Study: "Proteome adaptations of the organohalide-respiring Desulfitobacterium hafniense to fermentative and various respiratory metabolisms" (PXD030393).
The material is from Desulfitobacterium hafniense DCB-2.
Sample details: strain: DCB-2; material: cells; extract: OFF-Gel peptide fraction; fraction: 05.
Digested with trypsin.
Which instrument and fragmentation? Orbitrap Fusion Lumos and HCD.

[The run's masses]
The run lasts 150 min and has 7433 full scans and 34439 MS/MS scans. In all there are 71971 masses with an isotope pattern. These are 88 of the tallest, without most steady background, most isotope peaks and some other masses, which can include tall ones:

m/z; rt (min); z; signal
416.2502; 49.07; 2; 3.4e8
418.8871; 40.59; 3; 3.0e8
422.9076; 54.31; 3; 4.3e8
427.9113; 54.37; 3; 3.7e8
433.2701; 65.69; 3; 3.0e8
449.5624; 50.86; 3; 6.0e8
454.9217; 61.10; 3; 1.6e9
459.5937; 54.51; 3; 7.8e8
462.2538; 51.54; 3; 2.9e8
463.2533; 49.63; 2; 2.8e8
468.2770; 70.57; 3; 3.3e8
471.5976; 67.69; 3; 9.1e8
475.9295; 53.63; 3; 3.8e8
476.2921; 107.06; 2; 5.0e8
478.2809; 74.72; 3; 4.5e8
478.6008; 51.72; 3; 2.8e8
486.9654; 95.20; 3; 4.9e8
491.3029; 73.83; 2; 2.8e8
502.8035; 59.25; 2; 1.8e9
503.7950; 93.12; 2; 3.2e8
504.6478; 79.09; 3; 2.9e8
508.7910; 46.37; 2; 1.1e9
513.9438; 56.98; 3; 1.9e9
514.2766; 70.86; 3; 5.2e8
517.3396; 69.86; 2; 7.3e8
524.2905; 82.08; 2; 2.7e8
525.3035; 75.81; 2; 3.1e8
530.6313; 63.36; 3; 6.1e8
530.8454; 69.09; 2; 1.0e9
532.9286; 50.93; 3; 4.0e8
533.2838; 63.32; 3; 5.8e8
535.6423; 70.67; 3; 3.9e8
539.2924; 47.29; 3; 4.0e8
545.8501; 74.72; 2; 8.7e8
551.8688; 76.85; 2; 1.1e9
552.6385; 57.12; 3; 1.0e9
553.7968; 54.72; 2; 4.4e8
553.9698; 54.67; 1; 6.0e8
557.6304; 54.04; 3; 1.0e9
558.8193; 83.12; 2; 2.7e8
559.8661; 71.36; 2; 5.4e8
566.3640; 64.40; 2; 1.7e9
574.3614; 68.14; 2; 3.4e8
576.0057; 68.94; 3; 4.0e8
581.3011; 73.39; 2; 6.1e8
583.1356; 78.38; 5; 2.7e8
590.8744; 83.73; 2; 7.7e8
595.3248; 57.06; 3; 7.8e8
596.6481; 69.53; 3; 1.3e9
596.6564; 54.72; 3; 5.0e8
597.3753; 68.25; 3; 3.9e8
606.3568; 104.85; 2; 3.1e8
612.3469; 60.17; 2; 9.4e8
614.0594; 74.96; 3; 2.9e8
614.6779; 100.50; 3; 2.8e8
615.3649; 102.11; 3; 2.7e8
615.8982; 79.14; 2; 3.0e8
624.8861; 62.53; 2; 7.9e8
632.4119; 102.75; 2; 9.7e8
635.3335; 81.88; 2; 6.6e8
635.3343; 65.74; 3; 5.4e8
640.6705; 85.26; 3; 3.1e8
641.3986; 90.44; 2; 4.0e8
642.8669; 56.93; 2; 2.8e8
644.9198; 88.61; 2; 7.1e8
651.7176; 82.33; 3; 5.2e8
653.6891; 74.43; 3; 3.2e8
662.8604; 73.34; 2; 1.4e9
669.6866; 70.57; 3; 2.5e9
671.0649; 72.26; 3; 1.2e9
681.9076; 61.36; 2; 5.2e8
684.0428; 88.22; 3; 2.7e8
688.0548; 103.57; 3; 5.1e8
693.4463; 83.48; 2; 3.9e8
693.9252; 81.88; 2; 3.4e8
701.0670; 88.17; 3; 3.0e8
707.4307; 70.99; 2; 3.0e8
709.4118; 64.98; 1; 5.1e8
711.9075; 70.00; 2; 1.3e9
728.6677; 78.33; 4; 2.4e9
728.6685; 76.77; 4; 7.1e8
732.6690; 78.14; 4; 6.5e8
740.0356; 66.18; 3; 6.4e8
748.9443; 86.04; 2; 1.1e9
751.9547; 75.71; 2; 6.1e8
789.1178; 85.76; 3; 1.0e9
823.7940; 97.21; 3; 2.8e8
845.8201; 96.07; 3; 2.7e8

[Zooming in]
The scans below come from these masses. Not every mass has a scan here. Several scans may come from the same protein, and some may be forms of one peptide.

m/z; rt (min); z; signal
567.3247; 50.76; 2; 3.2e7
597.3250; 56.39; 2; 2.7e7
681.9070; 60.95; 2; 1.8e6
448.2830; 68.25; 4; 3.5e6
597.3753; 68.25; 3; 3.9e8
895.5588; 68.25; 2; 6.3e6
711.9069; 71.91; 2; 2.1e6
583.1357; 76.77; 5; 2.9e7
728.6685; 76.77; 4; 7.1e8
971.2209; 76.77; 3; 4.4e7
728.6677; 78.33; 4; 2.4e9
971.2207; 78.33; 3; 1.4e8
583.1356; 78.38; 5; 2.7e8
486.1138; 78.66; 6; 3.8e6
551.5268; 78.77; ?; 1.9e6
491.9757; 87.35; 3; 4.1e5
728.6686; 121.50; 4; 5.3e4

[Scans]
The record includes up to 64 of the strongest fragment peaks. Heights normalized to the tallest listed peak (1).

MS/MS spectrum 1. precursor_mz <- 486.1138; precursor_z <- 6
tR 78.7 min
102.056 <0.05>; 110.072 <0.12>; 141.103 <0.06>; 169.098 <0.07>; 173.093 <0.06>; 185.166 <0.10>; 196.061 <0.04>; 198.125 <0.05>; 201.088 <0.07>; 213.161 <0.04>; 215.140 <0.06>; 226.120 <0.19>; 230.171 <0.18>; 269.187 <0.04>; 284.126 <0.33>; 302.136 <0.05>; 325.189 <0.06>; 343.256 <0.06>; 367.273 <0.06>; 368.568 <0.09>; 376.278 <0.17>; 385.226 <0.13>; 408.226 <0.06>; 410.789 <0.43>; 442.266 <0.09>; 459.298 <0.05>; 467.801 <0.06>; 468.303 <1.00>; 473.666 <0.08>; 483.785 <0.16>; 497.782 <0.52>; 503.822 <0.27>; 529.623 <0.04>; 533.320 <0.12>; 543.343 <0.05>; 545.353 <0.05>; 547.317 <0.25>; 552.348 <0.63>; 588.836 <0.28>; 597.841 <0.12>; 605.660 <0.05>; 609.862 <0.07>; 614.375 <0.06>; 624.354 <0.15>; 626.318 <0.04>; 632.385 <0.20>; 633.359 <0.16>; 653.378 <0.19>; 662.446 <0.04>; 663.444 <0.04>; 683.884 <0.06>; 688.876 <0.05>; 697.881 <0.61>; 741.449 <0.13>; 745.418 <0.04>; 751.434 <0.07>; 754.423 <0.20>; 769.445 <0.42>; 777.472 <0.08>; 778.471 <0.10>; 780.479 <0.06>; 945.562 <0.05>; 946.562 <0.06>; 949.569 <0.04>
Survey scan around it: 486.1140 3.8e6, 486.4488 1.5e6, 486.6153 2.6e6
Ion assignments: immonium E = 102.056, immonium H = 110.072, int. PA-28 = 141.103, int. PA = 169.098, int. TA = 173.093, int. LV-28 = 185.166, int. PQ-28 = 198.125, int. AE = 201.088, int. LV = 213.161, int. PQ = 226.120, cleaved tag = 230.171, int. DPA = 284.126, int. TAE = 302.136, int. PQV = 325.189, b1 = 343.256, y2^2 = 367.273, y6^3 = 368.568, y1 = 376.278, b5^2 = 385.226, y3^2 = 410.789, y4-18^2 = 459.298, y4^2 = 468.303, b7^2 = 497.782, y5^2 = 503.822, y6-18^2 = 543.343, b3 = 545.353, b8^2 = 547.317, y6^2 = 552.348, b9-18^2 = 588.836, b9^2 = 597.841, y7^2 = 609.862, b4-18 = 614.375, b10-18^2 = 624.354, int. PQVTAE = 626.318, b4 = 632.385, b10^2 = 633.359, y8^2 = 653.378, b11-18^2 = 688.876, b11^2 = 697.881, a5 = 741.449, b12-18^2 = 745.418, b5-18 = 751.434, b12^2 = 754.423, b5 = 769.445
Rank 1: [+229.1629]-LTTSHPQVTAELVSDPADSK[+229.1629]K[+229.1629]
Match confidence: 99%

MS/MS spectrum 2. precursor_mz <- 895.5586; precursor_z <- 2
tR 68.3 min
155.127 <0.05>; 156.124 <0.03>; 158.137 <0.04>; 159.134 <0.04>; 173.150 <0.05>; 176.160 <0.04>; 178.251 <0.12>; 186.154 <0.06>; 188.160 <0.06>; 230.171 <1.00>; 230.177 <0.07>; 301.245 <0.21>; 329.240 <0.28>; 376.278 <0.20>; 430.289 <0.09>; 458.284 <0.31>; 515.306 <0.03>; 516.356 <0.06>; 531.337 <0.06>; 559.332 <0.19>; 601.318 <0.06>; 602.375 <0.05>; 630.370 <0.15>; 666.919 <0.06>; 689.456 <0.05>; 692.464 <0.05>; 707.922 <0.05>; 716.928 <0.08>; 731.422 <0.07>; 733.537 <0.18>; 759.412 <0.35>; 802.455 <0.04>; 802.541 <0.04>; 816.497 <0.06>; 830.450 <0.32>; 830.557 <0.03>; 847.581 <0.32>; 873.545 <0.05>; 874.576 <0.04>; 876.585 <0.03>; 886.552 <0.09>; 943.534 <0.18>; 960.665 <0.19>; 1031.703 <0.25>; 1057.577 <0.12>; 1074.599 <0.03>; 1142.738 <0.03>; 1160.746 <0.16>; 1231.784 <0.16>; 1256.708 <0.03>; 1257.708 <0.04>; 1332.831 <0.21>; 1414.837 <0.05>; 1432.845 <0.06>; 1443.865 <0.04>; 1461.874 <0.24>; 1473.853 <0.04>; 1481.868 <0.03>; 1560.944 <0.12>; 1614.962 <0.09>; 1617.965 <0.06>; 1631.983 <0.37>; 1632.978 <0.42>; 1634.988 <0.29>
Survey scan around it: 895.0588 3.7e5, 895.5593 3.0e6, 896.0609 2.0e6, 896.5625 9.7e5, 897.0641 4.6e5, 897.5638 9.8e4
Ion assignments: cleaved tag = 230.171, a1 = 301.245, b1 = 329.240, y1 = 376.278, a2 = 430.289, b2 = 458.284, y5^2 = 516.356, a3 = 531.337, b3 = 559.332, a4 = 602.375, b4 = 630.370, y8^2 = 666.919, b9^2 = 707.922, a5 = 731.422, y2 = 733.537, b5 = 759.412, a6 = 802.455, b6 = 830.450, y3-17 = 830.557, y3 = 847.581, p-18^2 = 886.552, b7 = 943.534, y4 = 960.665, y5 = 1031.703, b8 = 1057.577, y6-18 = 1142.738, y6 = 1160.746, y7 = 1231.784, y8 = 1332.831, b9 = 1414.837, y9-18 = 1443.865, y9 = 1461.874
Rank 1: [+229.1629]-VETAEAINK[+229.1629]K[+229.1629]
Match confidence: 99%

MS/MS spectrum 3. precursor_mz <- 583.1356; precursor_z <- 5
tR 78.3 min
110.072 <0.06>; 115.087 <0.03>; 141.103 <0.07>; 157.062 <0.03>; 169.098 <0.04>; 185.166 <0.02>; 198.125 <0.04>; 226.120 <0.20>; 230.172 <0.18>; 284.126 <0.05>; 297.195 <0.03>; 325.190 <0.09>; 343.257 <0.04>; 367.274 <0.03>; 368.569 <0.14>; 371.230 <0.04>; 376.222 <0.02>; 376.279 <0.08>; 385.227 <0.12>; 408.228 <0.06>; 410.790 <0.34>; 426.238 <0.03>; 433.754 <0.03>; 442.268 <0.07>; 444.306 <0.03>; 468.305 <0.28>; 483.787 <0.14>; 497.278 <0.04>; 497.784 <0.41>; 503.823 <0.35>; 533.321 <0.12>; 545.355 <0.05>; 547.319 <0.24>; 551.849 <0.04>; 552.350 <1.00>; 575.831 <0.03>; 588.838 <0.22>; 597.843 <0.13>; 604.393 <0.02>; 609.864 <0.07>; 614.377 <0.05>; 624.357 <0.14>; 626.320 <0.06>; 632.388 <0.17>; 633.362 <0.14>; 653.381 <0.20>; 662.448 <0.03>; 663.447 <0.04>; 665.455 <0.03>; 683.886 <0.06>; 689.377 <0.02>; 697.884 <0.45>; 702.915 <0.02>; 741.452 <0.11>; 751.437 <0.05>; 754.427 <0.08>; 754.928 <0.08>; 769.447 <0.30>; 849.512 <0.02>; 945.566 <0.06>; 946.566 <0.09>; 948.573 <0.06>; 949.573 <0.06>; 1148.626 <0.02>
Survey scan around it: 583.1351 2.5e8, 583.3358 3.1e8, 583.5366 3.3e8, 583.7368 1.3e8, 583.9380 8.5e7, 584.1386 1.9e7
The same neutral mass as scan 1, at another charge and at about the same time. The peaks in common include that scan's y2^2, y3^2, y4^2, y5^2, y6^2, y6^3, y7^2 and y8^2.
Ion assignments: immonium H = 110.072, int. PA-28 = 141.103, int. PA = 169.098, int. PQ-28 = 198.125, int. PQ = 226.120, cleaved tag = 230.172, int. DPA = 284.126, int. PQV = 325.190, b1 = 343.257, y2^2 = 367.274, y6^3 = 368.569, b5-18^2 = 376.222, y1 = 376.279, b5^2 = 385.227, y3^2 = 410.790, int. PQVT = 426.238, b6^2 = 433.754, b2 = 444.306, y4^2 = 468.305, int. PQVTA = 497.278, b7^2 = 497.784, y5^2 = 503.823, b3 = 545.355, b8^2 = 547.319, y6^2 = 552.350, b9-18^2 = 588.838, b9^2 = 597.843, a4 = 604.393, y7^2 = 609.864, b4-18 = 614.377, b10-18^2 = 624.357, int. PQVTAE = 626.320, b4 = 632.388, b10^2 = 633.362, y8^2 = 653.381, b11-17^2 = 689.377, b11^2 = 697.884, y9^2 = 702.915, a5 = 741.452, b5-18 = 751.437, b12^2 = 754.427, b12^2 13C = 754.928, b5 = 769.447
Rank 1: [+229.1629]-LTTSHPQVTAELVSDPADSK[+229.1629]K[+229.1629]
Match confidence: 99%

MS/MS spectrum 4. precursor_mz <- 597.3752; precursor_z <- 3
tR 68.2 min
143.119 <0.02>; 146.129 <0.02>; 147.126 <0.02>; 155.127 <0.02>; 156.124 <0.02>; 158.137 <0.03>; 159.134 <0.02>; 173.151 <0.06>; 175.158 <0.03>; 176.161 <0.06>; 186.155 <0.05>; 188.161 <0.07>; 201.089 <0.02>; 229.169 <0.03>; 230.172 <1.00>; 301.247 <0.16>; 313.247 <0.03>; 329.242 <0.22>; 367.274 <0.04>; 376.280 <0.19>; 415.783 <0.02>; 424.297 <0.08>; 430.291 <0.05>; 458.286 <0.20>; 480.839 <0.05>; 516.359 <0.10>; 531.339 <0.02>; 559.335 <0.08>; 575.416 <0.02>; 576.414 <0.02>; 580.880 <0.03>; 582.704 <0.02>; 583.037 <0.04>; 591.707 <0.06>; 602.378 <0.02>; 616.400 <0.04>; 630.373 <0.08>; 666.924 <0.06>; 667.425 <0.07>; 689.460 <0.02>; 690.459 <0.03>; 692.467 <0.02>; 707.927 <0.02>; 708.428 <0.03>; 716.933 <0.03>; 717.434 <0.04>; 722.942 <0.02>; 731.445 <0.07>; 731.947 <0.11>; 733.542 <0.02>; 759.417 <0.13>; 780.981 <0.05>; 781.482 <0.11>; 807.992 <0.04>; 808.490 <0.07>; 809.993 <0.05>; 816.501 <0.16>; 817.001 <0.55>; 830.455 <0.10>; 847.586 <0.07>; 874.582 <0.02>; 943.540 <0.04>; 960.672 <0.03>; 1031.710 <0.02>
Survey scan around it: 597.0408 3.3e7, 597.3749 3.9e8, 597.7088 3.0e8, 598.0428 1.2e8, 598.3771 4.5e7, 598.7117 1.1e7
The same neutral mass as scan 2, in a different charge state and at about the same time. The peaks in common include scan 2's b9^2, y1, y2, y3, y4, y5, y5^2 and y8^2.
Ion assignments: cleaved tag = 230.172, a1 = 301.247, b1 = 329.242, y2^2 = 367.274, y1 = 376.280, y3-17^2 = 415.783, y3^2 = 424.297, a2 = 430.291, b2 = 458.286, y4^2 = 480.839, y5^2 = 516.359, a3 = 531.339, b3 = 559.335, y6^2 = 580.880, p-17^3 = 591.707, a4 = 602.378, y7^2 = 616.400, b4 = 630.373, y8^2 = 666.924, y8^2 13C = 667.425, b9^2 = 707.927, b9^2 13C = 708.428, y9^2 = 731.445, y9^2 13C = 731.947, y2 = 733.542, b5 = 759.417, b6 = 830.455, y3 = 847.586, b7 = 943.540, y4 = 960.672, y5 = 1031.710
Rank 1: [+229.1629]-VETAEAINK[+229.1629]K[+229.1629]
Match confidence: 99%

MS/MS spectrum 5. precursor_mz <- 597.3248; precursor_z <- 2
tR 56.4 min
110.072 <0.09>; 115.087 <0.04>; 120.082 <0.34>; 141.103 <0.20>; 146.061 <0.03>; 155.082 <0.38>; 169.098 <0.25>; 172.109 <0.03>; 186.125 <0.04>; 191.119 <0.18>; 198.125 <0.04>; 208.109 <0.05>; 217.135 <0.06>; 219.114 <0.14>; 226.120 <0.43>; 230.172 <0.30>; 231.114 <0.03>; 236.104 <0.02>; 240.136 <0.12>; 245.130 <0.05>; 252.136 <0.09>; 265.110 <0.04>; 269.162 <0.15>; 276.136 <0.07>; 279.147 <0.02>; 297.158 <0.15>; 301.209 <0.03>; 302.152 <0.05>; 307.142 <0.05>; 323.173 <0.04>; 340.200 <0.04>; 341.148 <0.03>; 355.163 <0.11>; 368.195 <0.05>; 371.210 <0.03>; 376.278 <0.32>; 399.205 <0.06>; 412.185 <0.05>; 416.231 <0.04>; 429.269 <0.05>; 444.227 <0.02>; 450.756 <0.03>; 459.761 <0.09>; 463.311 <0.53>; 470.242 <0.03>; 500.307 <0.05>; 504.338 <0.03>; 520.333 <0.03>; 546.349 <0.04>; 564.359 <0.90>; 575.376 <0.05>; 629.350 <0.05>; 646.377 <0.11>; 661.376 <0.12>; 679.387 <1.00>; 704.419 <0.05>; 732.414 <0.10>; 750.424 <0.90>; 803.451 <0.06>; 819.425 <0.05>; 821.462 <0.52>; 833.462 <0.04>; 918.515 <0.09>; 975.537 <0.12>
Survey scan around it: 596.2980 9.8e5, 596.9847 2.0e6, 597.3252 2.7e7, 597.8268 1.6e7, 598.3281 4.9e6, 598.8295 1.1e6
Ion assignments: immonium F = 120.082, int. PA-28 = 141.103, int. GP = 155.082, int. PA = 169.098, a2 = 191.119, b2 = 219.114, int. AGP = 226.120, cleaved tag = 230.172, int. PAA = 240.136, b3 = 276.136, int. AGPA = 297.158, int. PAAD = 355.163, y1 = 376.278, a5 = 416.231, b5 = 444.227, y7-18^2 = 450.756, y7^2 = 459.761, y2 = 463.311, y3-18 = 546.349, y3 = 564.359, y4-18 = 661.376, y4 = 679.387, y5-18 = 732.414, y5 = 750.424, y6-18 = 803.451, y6 = 821.462, y7 = 918.515, y8 = 975.537
Rank 1: FAGPAADTSK[+229.1629]
Match confidence: 99%

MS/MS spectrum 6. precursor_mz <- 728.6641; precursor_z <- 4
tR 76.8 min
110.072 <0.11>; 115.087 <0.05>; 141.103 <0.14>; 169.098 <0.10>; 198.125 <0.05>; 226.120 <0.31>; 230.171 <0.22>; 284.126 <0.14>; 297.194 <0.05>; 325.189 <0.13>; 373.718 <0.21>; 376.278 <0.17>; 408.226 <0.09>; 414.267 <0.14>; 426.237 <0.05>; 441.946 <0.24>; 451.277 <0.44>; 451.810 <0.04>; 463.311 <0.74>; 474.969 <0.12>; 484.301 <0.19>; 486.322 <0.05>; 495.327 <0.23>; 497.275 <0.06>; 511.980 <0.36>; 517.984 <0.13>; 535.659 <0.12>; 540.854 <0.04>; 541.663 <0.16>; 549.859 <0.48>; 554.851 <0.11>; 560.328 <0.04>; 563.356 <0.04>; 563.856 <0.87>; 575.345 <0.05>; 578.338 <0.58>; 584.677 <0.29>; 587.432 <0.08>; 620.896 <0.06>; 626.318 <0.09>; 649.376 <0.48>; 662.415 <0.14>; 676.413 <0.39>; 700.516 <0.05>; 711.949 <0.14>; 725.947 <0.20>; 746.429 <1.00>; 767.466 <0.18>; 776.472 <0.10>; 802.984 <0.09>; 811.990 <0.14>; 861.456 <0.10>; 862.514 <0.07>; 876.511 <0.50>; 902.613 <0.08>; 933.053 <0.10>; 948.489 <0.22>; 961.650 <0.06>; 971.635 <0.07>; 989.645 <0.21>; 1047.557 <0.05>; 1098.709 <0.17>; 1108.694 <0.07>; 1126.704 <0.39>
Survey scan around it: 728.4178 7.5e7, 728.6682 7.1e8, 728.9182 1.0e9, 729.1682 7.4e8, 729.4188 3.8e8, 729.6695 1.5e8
Ion assignments: immonium H = 110.072, int. PA-28 = 141.103, int. PA = 169.098, int. PQ-28 = 198.125, int. PQ = 226.120, cleaved tag = 230.171, int. DPA = 284.126, y4^2 = 325.189, y5^2 = 373.718, y1 = 376.278, int. PQVT = 426.237, b8^3 = 451.277, b4^2 = 451.810, y2 = 463.311, b9^3 = 484.301, b5-18^2 = 486.322, b5^2 = 495.327, int. PQVTA = 497.275, b10^3 = 517.984, b11^3 = 541.663, b6-18^2 = 554.851, y3-18 = 560.328, b6^2 = 563.856, y3 = 578.338, b12^3 = 584.677, b1 = 587.432, int. PQVTAE = 626.318, y4 = 649.376, b8^2 = 676.413, b2 = 700.516, b9^2 = 725.947, y5 = 746.429, b10-18^2 = 767.466, b10^2 = 776.472, b11-18^2 = 802.984, b11^2 = 811.990, y6 = 861.456, b12^2 = 876.511, b4 = 902.613, b13^2 = 933.053, y7 = 948.489, a5 = 961.650, b5-18 = 971.635, b5 = 989.645, y8 = 1047.557, a6 = 1098.709, b6-18 = 1108.694, b6 = 1126.704
Rank 1: [+229.1629]-K[+229.1629]LTTSHPQVTAELVSDPADSK[+229.1629]
Match confidence: 90%

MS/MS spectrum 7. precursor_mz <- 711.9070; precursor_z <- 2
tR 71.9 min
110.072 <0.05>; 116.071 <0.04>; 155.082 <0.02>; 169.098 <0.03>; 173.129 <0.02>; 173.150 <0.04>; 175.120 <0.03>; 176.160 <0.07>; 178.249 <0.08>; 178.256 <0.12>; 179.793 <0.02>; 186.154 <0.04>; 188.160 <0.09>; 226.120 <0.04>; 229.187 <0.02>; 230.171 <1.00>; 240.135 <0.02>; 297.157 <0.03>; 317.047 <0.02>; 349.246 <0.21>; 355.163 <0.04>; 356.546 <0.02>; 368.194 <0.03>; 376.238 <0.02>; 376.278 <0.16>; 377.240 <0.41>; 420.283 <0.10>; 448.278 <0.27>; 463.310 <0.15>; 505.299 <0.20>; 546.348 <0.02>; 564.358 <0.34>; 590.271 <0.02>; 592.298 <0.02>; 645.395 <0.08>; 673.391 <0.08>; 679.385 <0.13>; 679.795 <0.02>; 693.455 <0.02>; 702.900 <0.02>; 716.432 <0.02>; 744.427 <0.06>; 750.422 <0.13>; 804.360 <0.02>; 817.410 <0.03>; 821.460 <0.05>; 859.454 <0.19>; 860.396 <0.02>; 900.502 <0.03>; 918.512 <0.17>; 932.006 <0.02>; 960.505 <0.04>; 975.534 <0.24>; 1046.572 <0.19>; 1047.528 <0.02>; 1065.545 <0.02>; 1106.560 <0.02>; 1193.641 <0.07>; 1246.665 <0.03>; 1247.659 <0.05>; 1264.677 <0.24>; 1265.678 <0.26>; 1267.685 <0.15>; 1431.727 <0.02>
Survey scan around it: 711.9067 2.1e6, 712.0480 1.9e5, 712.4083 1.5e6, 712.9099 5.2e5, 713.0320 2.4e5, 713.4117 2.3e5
Compared with scan 5, the neutral mass is about 229.16 Da heavier. Recurring here: scan 5's y1, y2, y3, y4, y5, y6, y7 and y8. Moved by the same mass: scan 5's b2 to 448.278, b3 to 505.299, b5 to 673.391.
Ion assignments: int. GP = 155.082, int. PA = 169.098, int. AGP = 226.120, cleaved tag = 230.171, int. PAA = 240.135, int. AGPA = 297.157, a1 = 349.246, int. PAAD = 355.163, y1 = 376.278, b1 = 377.240, a2 = 420.283, b2 = 448.278, y2 = 463.310, b3 = 505.299, y3-18 = 546.348, y3 = 564.358, a5 = 645.395, b5 = 673.391, y4 = 679.385, p-18^2 = 702.900, a6 = 716.432, b6 = 744.427, y5 = 750.422, y6 = 821.460, b7 = 859.454, y7-18 = 900.502, y7 = 918.512, b8 = 960.505, y8 = 975.534, y9 = 1046.572, b9 = 1047.528
Rank 1: [+229.1629]-FAGPAADTSK[+229.1629]
Match confidence: 99%

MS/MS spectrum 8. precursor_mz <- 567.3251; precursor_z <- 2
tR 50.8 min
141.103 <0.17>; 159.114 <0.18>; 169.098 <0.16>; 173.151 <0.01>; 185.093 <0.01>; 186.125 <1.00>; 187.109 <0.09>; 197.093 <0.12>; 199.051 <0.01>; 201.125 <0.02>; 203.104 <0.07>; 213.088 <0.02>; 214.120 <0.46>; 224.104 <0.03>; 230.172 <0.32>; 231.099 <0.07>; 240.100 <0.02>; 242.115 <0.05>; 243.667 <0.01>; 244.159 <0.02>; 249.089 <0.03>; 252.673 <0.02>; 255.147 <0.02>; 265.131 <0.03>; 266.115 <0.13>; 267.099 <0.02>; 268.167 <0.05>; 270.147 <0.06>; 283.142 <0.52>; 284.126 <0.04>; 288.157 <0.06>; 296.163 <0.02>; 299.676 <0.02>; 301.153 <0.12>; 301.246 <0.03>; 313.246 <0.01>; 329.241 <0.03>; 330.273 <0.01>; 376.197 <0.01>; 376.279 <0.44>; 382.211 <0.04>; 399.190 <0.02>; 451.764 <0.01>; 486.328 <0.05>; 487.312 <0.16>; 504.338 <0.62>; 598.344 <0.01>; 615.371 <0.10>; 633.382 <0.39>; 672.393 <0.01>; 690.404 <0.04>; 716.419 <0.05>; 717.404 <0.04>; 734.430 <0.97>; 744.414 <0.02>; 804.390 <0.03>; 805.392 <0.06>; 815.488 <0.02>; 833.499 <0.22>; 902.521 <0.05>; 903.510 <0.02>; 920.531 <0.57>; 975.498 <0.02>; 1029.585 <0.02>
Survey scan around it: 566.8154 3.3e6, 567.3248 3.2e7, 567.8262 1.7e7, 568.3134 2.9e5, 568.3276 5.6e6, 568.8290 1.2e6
Ion assignments: int. VS-28 = 159.114, int. VS-18 = 169.098, a2 = 186.125, int. VS = 187.109, b2-17 = 197.093, int. VT = 201.125, int. TE-28 = 203.104, int. TE-18 = 213.088, b2 = 214.120, cleaved tag = 230.172, int. TE = 231.099, int. SVT-18 = 270.147, b3-18 = 283.142, b3-17 = 284.126, int. SVT = 288.157, b3 = 301.153, y1 = 376.279, b4-18 = 382.211, y6-18^2 = 451.764, y2-18 = 486.328, y2-17 = 487.312, y2 = 504.338, y3-18 = 615.371, y3 = 633.382, y4-18 = 716.419, y4-17 = 717.404, y4 = 734.430, y5-18 = 815.488, y5 = 833.499, y6-18 = 902.521, y6-17 = 903.510, y6 = 920.531
Rank 1: NVSVTEQK[+229.1629]
Match confidence: 99%

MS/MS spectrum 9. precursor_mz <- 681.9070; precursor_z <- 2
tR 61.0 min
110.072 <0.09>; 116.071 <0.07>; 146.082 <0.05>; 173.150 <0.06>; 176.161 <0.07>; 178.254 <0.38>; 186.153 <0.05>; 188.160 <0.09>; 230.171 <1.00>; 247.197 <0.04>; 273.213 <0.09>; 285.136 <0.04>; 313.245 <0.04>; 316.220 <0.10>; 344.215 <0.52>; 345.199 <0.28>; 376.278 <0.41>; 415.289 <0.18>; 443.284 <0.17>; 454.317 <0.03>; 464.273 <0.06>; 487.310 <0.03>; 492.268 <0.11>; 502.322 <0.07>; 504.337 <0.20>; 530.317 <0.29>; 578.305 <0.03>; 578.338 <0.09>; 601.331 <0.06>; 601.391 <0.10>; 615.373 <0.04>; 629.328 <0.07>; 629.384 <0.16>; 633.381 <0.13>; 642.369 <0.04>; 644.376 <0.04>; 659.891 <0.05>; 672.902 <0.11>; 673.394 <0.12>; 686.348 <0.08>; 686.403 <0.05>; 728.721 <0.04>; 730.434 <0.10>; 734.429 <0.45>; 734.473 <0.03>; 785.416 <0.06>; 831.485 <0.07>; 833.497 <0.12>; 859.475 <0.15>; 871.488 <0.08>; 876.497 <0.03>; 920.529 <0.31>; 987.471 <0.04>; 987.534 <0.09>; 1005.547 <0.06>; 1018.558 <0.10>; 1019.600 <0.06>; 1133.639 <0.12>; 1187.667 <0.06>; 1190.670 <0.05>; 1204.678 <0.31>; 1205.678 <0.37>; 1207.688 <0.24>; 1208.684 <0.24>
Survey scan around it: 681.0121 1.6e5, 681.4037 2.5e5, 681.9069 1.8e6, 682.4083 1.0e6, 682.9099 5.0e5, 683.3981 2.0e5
Compared with scan 8, the neutral mass is about 229.16 Da heavier. Recurring here: scan 8's y1, y2, y3, y4, y5 and y6. Moved by the same mass: that scan's b2 to 443.284, b3 to 530.317.
Ion assignments: cleaved tag = 230.171, a1 = 316.220, b1 = 344.215, y1 = 376.278, a2 = 415.289, b2 = 443.284, y2-17 = 487.310, a3 = 502.322, y2 = 504.337, b3 = 530.317, a4 = 601.391, y3-18 = 615.373, b4 = 629.384, y3 = 633.381, p-18^2 = 672.902, p-17^2 = 673.394, b5 = 730.434, y4 = 734.429, a6 = 831.485, y5 = 833.497, b6 = 859.475, y6 = 920.529, b7 = 987.534, y7 = 1019.600
Rank 1: [+229.1629]-NVSVTEQK[+229.1629]
Match confidence: 99%
Probably mixed in: [+229.1629]-DFHGVSDK[+229.1629] (2+, m/z 681.88): b2 = 492.268, y3 = 578.338, b3 = 629.328, b4 = 686.348, b5 = 785.416, y6 = 871.488, y7 = 1018.558

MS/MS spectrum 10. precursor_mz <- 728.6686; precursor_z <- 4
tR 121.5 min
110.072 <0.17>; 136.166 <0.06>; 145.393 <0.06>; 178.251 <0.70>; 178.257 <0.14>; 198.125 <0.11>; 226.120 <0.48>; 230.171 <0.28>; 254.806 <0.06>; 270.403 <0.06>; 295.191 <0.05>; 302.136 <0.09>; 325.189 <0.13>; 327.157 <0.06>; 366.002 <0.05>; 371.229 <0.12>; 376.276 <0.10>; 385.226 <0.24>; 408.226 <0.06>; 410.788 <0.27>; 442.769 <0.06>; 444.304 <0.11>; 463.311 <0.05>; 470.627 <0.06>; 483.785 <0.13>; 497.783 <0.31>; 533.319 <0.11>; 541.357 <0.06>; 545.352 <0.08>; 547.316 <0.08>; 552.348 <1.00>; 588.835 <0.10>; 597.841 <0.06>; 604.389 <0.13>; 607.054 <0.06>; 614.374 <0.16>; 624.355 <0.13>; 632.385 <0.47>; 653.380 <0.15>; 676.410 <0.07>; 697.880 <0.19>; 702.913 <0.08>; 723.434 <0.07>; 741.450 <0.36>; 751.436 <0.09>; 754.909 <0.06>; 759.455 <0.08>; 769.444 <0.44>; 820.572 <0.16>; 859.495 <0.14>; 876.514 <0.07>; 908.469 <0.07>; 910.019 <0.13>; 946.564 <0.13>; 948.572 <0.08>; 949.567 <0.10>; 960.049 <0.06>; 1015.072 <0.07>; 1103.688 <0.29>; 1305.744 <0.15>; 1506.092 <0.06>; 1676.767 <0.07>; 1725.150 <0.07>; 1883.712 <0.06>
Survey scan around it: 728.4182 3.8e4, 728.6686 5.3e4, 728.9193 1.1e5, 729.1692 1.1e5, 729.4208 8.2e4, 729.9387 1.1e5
Same neutral mass as scan 3, in a different charge state, but 43 min later. Recurring here: that scan's b8^2, b9^2, b11^2, y1, y3^2, y6^2, y8^2 and y9^2.
Ion assignments: immonium H = 110.072, int. PQ-28 = 198.125, int. PQ = 226.120, cleaved tag = 230.171, int. TAE = 302.136, int. PQV = 325.189, y1 = 376.276, b5^2 = 385.226, y3^2 = 410.788, b2 = 444.304, b7^2 = 497.783, b3 = 545.352, b8^2 = 547.316, y6^2 = 552.348, b9-18^2 = 588.835, b9^2 = 597.841, a4 = 604.389, b4-18 = 614.374, b10-18^2 = 624.355, b4 = 632.385, y8^2 = 653.380, b11^2 = 697.880, y9^2 = 702.913, a5 = 741.450, b5-18 = 751.436, y10^2 = 759.455, b5 = 769.444, y3 = 820.572, y12^2 = 859.495, y13^2 = 910.019, y15-17^2 = 1015.072, y6 = 1103.688, y8 = 1305.744
Rank 1: [+229.1629]-LTTSHPQVTAELVSDPADSK[+229.1629]K[+229.1629]
Match confidence: 99%

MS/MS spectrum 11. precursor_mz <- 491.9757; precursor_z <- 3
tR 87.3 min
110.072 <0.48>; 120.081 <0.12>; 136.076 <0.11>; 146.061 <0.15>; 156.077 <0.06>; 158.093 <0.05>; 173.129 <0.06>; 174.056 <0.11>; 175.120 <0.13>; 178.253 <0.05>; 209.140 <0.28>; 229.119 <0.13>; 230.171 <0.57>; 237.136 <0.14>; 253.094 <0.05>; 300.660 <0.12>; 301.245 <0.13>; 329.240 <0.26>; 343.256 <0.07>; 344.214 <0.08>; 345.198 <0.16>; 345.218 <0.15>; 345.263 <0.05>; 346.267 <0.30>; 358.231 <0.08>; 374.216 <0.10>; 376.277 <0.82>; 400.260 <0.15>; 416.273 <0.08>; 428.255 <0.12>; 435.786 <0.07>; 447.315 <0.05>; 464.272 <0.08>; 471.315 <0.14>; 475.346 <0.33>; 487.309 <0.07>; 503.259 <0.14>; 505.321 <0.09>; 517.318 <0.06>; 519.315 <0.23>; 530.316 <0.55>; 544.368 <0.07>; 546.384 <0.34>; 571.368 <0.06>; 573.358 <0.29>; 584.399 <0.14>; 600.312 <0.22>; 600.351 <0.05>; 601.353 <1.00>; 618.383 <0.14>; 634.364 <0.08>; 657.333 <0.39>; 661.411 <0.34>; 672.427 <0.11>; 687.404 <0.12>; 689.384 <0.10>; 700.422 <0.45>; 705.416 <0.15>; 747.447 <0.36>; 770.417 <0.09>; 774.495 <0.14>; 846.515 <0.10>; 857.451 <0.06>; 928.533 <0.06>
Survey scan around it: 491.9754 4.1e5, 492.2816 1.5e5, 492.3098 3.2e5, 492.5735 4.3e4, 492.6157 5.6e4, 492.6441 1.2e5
Ion assignments: cleaved tag = 230.171, a1 = 301.245, b1 = 329.240, y1 = 376.277, b2 = 416.273, y2 = 475.346, b3 = 530.316, y3 = 546.384, a4 = 573.358, b4 = 601.353, y4 = 661.411, a5 = 672.427, b5 = 700.422, y5 = 774.495, b7 = 928.533
Rank 1: [+229.1629]-VSNAVIDAVK[+229.1629]
Match confidence: 99%

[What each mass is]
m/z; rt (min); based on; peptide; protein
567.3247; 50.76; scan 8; NVSVTEQK[+229.1629]; Putative cell wall binding repeat 2-containing protein (B8FWI6)
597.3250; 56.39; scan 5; FAGPAADTSK[+229.1629]; Putative cell wall binding repeat 2-containing protein (B8FWI6)
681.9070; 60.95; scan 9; [+229.1629]-NVSVTEQK[+229.1629]; Putative cell wall binding repeat 2-containing protein (B8FWI6)
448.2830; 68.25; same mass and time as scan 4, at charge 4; [+229.1629]-VETAEAINK[+229.1629]K[+229.1629]; Putative cell wall binding repeat 2-containing protein (B8FWI6)
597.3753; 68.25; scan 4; [+229.1629]-VETAEAINK[+229.1629]K[+229.1629]; Putative cell wall binding repeat 2-containing protein (B8FWI6)
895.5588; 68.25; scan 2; [+229.1629]-VETAEAINK[+229.1629]K[+229.1629]; Putative cell wall binding repeat 2-containing protein (B8FWI6)
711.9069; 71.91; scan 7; [+229.1629]-FAGPAADTSK[+229.1629]; Putative cell wall binding repeat 2-containing protein (B8FWI6)
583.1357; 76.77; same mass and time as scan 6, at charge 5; [+229.1629]-K[+229.1629]LTTSHPQVTAELVSDPADSK[+229.1629]; Putative cell wall binding repeat 2-containing protein (B8FWI6)
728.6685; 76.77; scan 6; [+229.1629]-K[+229.1629]LTTSHPQVTAELVSDPADSK[+229.1629]; Putative cell wall binding repeat 2-containing protein (B8FWI6)
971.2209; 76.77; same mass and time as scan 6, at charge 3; [+229.1629]-K[+229.1629]LTTSHPQVTAELVSDPADSK[+229.1629]; Putative cell wall binding repeat 2-containing protein (B8FWI6)
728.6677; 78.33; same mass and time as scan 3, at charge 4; [+229.1629]-LTTSHPQVTAELVSDPADSK[+229.1629]K[+229.1629]; Putative cell wall binding repeat 2-containing protein (B8FWI6)
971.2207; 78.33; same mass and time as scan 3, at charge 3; [+229.1629]-LTTSHPQVTAELVSDPADSK[+229.1629]K[+229.1629]; Putative cell wall binding repeat 2-containing protein (B8FWI6)
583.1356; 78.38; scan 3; [+229.1629]-LTTSHPQVTAELVSDPADSK[+229.1629]K[+229.1629]; Putative cell wall binding repeat 2-containing protein (B8FWI6)
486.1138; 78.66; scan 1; [+229.1629]-LTTSHPQVTAELVSDPADSK[+229.1629]K[+229.1629]; Putative cell wall binding repeat 2-containing protein (B8FWI6)
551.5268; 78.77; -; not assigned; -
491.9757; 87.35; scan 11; [+229.1629]-VSNAVIDAVK[+229.1629]; Putative cell wall binding repeat 2-containing protein (B8FWI6)
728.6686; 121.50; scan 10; [+229.1629]-LTTSHPQVTAELVSDPADSK[+229.1629]K[+229.1629]; Putative cell wall binding repeat 2-containing protein (B8FWI6)

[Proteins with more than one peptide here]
- Scans 1, 2, 3, 4, 5, 6, 7, 8, 9, 10 and 11: 6 peptides of Putative cell wall binding repeat 2-containing protein (Dhaf_4483, B8FWI6). These scans cover residues 139-148, 293-302, 327-336, 389-396 and 563-584 of its 1135 residues.